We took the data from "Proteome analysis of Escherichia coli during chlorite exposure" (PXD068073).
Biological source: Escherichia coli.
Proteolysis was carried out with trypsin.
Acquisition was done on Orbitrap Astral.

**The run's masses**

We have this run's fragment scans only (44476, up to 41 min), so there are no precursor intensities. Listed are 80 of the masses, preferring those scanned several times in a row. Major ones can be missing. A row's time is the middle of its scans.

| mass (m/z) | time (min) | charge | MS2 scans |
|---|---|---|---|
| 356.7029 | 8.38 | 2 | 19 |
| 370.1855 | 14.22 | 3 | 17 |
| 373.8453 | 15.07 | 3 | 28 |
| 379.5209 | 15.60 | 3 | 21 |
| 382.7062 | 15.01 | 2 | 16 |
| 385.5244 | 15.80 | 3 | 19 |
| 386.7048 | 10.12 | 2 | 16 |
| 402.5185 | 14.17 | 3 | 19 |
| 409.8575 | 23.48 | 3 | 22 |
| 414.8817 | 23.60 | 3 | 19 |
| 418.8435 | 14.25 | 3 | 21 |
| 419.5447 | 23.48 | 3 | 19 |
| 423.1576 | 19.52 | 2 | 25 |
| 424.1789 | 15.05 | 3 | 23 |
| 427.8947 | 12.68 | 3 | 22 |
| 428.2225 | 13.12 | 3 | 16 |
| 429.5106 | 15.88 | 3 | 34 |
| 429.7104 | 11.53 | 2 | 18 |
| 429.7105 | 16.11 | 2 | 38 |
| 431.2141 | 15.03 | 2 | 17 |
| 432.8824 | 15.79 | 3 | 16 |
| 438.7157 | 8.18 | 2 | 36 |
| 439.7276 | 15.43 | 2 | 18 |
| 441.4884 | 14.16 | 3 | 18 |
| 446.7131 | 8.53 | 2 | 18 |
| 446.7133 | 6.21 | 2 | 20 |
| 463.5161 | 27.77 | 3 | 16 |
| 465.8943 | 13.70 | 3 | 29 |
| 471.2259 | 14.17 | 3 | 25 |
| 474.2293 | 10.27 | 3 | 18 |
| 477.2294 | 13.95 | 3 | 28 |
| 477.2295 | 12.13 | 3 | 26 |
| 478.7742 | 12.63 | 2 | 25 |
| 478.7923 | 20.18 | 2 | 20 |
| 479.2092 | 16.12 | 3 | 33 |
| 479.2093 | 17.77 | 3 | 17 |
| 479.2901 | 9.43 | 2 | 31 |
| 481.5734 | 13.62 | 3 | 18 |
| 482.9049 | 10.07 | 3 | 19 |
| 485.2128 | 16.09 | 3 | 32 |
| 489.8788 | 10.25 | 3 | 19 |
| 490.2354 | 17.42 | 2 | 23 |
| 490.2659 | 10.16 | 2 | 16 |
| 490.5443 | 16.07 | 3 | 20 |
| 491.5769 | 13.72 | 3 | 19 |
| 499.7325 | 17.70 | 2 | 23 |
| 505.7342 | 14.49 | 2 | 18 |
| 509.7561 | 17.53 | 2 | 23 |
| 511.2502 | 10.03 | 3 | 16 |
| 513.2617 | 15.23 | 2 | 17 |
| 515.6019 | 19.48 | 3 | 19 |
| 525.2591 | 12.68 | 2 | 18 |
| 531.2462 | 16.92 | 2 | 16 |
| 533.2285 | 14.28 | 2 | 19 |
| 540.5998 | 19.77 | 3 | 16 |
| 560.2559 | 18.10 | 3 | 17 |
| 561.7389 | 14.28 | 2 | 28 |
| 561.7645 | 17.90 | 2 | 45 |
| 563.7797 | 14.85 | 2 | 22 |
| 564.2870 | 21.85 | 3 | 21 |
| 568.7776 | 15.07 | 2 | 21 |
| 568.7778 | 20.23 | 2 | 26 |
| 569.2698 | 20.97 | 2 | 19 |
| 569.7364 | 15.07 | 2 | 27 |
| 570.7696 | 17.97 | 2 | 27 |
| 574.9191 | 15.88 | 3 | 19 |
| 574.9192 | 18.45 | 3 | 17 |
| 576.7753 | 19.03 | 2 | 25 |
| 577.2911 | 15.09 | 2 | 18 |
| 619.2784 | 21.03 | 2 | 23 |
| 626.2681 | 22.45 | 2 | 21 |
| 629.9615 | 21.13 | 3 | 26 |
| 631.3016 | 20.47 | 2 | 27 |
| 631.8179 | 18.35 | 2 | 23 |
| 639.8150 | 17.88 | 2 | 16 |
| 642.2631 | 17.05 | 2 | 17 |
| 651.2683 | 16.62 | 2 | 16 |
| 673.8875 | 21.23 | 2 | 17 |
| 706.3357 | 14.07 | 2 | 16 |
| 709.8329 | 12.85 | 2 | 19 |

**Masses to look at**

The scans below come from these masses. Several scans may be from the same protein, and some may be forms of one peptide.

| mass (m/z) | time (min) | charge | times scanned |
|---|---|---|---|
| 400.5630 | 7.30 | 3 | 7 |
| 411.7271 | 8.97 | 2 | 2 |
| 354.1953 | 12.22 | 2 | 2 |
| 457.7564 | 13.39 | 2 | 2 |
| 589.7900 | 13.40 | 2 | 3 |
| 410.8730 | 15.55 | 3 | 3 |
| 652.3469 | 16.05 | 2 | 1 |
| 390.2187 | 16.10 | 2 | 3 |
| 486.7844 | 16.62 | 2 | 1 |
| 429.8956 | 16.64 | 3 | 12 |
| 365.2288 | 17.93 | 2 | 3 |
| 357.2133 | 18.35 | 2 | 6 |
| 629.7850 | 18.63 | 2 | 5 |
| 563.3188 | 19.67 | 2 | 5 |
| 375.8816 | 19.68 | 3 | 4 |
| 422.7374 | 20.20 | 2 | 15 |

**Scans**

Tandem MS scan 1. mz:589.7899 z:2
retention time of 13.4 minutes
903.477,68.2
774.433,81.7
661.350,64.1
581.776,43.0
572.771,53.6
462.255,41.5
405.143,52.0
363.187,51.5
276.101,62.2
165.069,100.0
Marked peaks: 363.187 -> y3, 462.255 -> y4, 661.350 -> y6, 774.433 -> y7, 903.477 -> y8, 276.101 -> b2, 405.143 -> b3
Best candidate: M(+15.99)QELAQVSQ(+0.98)K - good

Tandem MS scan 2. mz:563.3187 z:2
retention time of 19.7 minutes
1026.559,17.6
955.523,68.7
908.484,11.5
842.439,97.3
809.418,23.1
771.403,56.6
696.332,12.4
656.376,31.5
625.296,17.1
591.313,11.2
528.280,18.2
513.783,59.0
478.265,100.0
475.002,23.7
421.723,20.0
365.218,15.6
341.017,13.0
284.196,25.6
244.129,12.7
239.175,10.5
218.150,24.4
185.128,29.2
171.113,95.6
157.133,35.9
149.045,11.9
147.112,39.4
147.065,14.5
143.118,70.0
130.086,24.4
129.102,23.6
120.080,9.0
Marked peaks: 147.112 -> y1, 218.150 -> y2, 365.218 -> y3, 528.280 -> y4, 656.376 -> y5, 771.403 -> y6, 842.439 -> y7, 421.723 -> y7++, 955.523 -> y8, 478.265 -> y8++, 1026.559 -> y9, 513.783 -> y9++, 171.113 -> b2, 284.196 -> b3, 908.484 -> b8, 129.102 -> y1-H2O, 130.086 -> y1-NH3, 143.118 -> a2, 157.133 -> internal AL-CO, 185.128 -> internal AL, 244.129 -> internal DK, 120.080 -> imm F
Best candidate: VALADKYFAK - firm

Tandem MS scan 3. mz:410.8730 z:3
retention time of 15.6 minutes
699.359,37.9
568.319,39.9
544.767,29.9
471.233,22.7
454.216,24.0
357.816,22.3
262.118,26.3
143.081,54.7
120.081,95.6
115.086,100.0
Marked peaks: 568.319 -> y5, 699.359 -> y6, 471.233 -> y8++, 544.767 -> y9++, 143.081 -> b2, 115.086 -> a2, 262.118 -> internal FN, 120.081 -> imm F
Best candidate: AAFNQMVQGHK - good

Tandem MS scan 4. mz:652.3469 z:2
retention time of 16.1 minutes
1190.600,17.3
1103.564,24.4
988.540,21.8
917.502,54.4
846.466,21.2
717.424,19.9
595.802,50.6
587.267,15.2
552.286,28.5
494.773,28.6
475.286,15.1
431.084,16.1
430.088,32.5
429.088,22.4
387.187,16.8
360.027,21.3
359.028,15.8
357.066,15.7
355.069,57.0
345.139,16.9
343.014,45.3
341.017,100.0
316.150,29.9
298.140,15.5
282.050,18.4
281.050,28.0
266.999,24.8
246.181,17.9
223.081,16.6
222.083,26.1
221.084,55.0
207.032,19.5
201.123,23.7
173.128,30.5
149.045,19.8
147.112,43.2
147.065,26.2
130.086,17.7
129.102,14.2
Marked peaks: 147.112 -> y1, 246.181 -> y2, 475.286 -> y5, 717.424 -> y7, 846.466 -> y8, 917.502 -> y9, 988.540 -> y10, 494.773 -> y10++, 1103.564 -> y11, 552.286 -> y11++, 1190.600 -> y12, 595.802 -> y12++, 201.123 -> b2, 316.150 -> b3, 387.187 -> b4, 587.267 -> b6, 129.102 -> y1-H2O, 130.086 -> y1-NH3, 298.140 -> b3-H2O, 173.128 -> a2, 345.139 -> internal SDAA
Best candidate: LSDAAENKGTAVK - firm

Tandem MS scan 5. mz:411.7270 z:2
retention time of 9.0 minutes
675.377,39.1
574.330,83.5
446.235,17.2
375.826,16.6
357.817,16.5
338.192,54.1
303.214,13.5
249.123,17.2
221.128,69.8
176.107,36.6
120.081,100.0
Marked peaks: 303.214 -> y2, 574.330 -> y5, 675.377 -> y6, 338.192 -> y6++, 249.123 -> b2, 221.128 -> a2, 120.081 -> imm F
Best candidate: FTGVDRK - good

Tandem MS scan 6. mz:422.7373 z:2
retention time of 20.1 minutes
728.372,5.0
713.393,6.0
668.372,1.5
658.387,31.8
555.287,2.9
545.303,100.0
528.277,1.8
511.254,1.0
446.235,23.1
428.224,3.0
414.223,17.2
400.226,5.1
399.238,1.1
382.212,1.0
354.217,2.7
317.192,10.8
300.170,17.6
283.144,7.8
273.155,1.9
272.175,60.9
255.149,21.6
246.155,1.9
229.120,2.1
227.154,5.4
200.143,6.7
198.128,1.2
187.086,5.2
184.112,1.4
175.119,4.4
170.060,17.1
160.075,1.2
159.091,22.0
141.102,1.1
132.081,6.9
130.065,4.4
Marked peaks: 175.119 -> y1, 246.155 -> y2, 317.192 -> y3, 446.235 -> y4, 545.303 -> y5, 273.155 -> y5++, 658.387 -> y6, 300.170 -> b2, 399.238 -> b3, 528.277 -> b4, 428.224 -> y4-H2O, 272.175 -> a2, 414.223 -> p-NH3++, 229.120 -> internal VE, 159.091 -> imm W
Best candidate: WIVEAAR - firm

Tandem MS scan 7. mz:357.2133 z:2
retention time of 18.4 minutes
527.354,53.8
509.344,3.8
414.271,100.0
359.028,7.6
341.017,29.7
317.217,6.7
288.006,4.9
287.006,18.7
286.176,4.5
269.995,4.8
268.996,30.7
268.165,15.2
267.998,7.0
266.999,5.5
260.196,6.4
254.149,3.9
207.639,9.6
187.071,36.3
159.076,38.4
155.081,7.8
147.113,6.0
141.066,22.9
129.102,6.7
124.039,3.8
Marked peaks: 147.113 -> y1, 260.196 -> y2, 317.217 -> y3, 414.271 -> y4, 207.639 -> y4++, 527.354 -> y5, 187.071 -> b2, 129.102 -> y1-H2O, 159.076 -> a2, 155.081 -> internal PG, 268.165 -> internal IPG
Best candidate: GEIPGLK - firm

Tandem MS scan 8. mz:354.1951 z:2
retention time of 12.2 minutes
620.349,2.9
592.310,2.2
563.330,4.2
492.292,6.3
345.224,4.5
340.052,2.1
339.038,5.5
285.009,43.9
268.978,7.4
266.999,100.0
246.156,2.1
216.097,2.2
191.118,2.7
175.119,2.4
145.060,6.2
Marked peaks: 175.119 -> y1, 246.156 -> y2, 345.224 -> y3, 492.292 -> y4, 563.330 -> y5, 620.349 -> y6, 145.060 -> b2, 216.097 -> b3
Best candidate: SGAFVAR - firm

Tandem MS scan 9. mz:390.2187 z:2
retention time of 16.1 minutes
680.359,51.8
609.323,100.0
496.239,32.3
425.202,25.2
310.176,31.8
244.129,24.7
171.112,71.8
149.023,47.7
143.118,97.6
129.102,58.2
Relative to scan 2, this peptide measures about 346.20 Da lighter. Recurring here: scan 2's b2. Moved by the same mass: that scan's y5 to 310.176 (y2 here), y6 to 425.202 (y3 here), y7 to 496.239 (y4 here), y8 to 609.323 (y5 here), y9 to 680.359 (y6 here).
Marked peaks: 310.176 -> y2, 425.202 -> y3, 496.239 -> y4, 609.323 -> y5, 680.359 -> y6, 171.112 -> b2, 143.118 -> a2, 244.129 -> internal DK
Best candidate: VALADKY - firm

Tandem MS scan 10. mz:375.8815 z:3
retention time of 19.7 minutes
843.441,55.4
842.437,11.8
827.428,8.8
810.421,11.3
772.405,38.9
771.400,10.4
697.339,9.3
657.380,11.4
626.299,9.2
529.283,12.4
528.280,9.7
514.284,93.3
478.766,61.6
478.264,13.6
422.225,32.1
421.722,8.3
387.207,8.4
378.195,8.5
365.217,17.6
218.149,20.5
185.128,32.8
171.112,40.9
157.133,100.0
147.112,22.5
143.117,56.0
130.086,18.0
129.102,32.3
The same neutral mass as scan 2, in a different charge state and at about the same time. The peaks in common include scan 2's y1, y2, y3, y4, y6, y7, y7++ and y8++.
Marked peaks: 147.112 -> y1, 218.149 -> y2, 365.217 -> y3, 528.280 -> y4, 771.400 -> y6, 842.437 -> y7, 421.722 -> y7++, 478.264 -> y8++, 171.112 -> b2, 129.102 -> y1-H2O, 130.086 -> y1-NH3, 143.117 -> a2
Best candidate: VALADKYFAK - firm

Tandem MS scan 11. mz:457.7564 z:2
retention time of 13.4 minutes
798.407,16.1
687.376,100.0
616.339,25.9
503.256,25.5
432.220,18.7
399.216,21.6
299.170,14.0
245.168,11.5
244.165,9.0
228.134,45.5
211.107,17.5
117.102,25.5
Marked peaks: 432.220 -> y4, 503.256 -> y5, 616.339 -> y6, 687.376 -> y7, 228.134 -> b2, 299.170 -> b3, 798.407 -> y8-NH3, 399.216 -> y8-H2O++, 211.107 -> b2-NH3
Best candidate: VQALADAAR - firm

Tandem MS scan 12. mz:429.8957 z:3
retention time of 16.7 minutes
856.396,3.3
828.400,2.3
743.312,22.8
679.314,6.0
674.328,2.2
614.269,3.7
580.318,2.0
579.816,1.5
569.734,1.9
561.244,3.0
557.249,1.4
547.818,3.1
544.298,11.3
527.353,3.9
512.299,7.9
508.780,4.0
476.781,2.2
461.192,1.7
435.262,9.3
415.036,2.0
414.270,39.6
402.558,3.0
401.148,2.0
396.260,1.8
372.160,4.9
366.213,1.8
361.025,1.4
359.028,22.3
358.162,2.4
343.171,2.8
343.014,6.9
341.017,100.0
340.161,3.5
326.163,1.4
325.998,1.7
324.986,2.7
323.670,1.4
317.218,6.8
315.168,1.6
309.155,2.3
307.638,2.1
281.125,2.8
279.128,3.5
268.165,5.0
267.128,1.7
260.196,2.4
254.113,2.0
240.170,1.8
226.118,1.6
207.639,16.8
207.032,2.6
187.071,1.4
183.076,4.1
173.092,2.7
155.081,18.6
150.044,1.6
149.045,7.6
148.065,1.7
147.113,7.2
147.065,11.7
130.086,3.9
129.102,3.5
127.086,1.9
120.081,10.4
Against scan 7, the neutral mass is about 574.25 Da heavier. The peaks in common include scan 7's y1, y2, y3, y4, y4++ and y5.
Marked peaks: 147.113 -> y1, 260.196 -> y2, 317.218 -> y3, 414.270 -> y4, 207.639 -> y4++, 527.353 -> y5, 435.262 -> y8++, 508.780 -> y9++, 544.298 -> y10++, 579.816 -> y11++, 129.102 -> y1-H2O, 130.086 -> y1-NH3, 396.260 -> y4-H2O, 476.781 -> y9-CH4SO++, 512.299 -> y10-CH4SO++, 547.818 -> y11-CH4SO++, 183.076 -> b2-H2O, 254.113 -> b3-H2O, 401.148 -> b4-H2O, 557.249 -> b5-H2O, 279.128 -> b5-H2O++, 614.269 -> b6-H2O, 307.638 -> b6-H2O++, 743.312 -> b7-H2O, 372.160 -> b7-H2O++, 856.396 -> b8-H2O, 173.092 -> a2, 268.165 -> internal IPG, 343.171 -> internal RGE, 580.318 -> y11++ iso1
Best candidate: EAAM(+15.99)RGEIPGLK - firm

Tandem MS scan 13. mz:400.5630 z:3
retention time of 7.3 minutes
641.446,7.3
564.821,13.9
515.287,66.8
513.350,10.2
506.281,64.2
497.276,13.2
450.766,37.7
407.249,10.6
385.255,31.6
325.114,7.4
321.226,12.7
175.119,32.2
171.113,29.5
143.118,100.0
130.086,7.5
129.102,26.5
Marked peaks: 175.119 -> y1, 385.255 -> y3, 513.350 -> y4, 641.446 -> y5, 321.226 -> y5++, 407.249 -> y7++, 450.766 -> y8++, 515.287 -> y9++, 564.821 -> y10++, 171.113 -> b2, 506.281 -> y9-H2O++, 143.118 -> a2
Best candidate: AVESGDKKPLR - firm

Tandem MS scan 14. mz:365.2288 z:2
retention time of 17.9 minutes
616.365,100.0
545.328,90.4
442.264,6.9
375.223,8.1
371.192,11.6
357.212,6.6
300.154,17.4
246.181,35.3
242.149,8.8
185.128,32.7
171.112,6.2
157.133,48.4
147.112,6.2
Marked peaks: 147.112 -> y1, 246.181 -> y2, 375.223 -> y3, 545.328 -> y5, 616.365 -> y6, 185.128 -> b2, 242.149 -> b3, 357.212 -> y3-H2O, 157.133 -> a2, 171.112 -> internal GL, 300.154 -> internal GLE, 371.192 -> internal AGLE
Best candidate: IAGLEVK - firm

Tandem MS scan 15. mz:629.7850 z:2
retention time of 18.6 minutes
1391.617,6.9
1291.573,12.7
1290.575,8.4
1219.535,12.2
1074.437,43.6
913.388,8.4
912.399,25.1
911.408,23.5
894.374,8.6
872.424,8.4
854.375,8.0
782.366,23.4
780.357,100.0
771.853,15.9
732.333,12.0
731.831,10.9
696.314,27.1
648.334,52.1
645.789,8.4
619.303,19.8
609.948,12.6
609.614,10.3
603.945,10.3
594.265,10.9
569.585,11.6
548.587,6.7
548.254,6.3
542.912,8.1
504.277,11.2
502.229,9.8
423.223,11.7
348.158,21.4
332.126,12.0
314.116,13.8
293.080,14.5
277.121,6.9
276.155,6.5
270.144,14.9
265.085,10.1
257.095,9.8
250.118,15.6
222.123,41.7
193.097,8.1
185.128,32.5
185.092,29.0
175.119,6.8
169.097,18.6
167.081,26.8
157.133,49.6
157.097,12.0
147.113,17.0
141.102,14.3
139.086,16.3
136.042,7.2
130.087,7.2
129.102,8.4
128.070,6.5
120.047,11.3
Marked peaks: 175.119 -> y1, 504.277 -> y4, 619.303 -> y5, 782.366 -> y6, 911.408 -> y7, 1074.437 -> y8, 594.265 -> y9++, 185.128 -> b2, 348.158 -> b3, 894.374 -> y7-NH3, 157.133 -> a2
Best candidate: ALM(+31.99)EYDESLR - good

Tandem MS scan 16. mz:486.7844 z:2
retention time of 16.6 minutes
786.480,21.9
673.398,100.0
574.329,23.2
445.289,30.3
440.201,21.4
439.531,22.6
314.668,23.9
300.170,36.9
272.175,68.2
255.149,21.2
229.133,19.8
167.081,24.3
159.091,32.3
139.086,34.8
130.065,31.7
Relative to scan 6, the neutral mass is about 128.09 Da heavier. Recurring here: that scan's b2. Moved by the same mass: scan 6's y3 to 445.289 (y4 here), y4 to 574.329 (y5 here), y5 to 673.398 (y6 here), y6 to 786.480 (y7 here).
Marked peaks: 445.289 -> y4, 574.329 -> y5, 673.398 -> y6, 786.480 -> y7, 300.170 -> b2, 272.175 -> a2, 159.091 -> imm W
Best candidate: WIVEAARK - firm

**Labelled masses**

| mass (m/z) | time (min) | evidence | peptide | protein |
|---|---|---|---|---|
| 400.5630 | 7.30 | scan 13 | AVESGDKKPLR | rpsS |
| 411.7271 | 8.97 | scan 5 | FTGVDRK | rpsA |
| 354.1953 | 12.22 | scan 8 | SGAFVAR | aidB (or a close relative) |
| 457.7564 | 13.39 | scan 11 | VQALADAAR | rplR |
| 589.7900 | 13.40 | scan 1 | M(+15.99)QELAQVSQ(+0.98)K | dnaK |
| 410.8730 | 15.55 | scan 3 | AAFNQMVQGHK | ivy |
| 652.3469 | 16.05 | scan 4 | LSDAAENKGTAVK | rpsG |
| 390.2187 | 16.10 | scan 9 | VALADKY | rpsN |
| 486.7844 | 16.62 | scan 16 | WIVEAARK | rpsG |
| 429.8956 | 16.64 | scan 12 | EAAM(+15.99)RGEIPGLK | rpsN |
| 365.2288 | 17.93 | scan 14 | IAGLEVK | dnaK |
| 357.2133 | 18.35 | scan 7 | GEIPGLK | rpsN |
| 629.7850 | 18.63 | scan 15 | ALM(+31.99)EYDESLR | rpsI |
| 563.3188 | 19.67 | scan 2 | VALADKYFAK | rpsN |
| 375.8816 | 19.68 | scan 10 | VALADKYFAK | rpsN |
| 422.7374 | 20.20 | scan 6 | WIVEAAR | rpsG |

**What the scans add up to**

- Scans 1 and 14: 2 peptides of Chaperone protein DnaK (dnaK, P0A6Z0). These scans cover residues 160-166 and 588-597 of its 638 residues.
- Scans 2, 7, 9, 10 and 12: 4 peptides of Small ribosomal subunit protein uS14 (rpsN, P0AG61). These scans cover residues 14-23 and 86-97 of its 101 residues.
- Scans 4, 6 and 16: 3 peptides of Small ribosomal subunit protein uS7 (rpsG, P66607). These scans cover residues 103-110 and 124-136 of its 156 residues.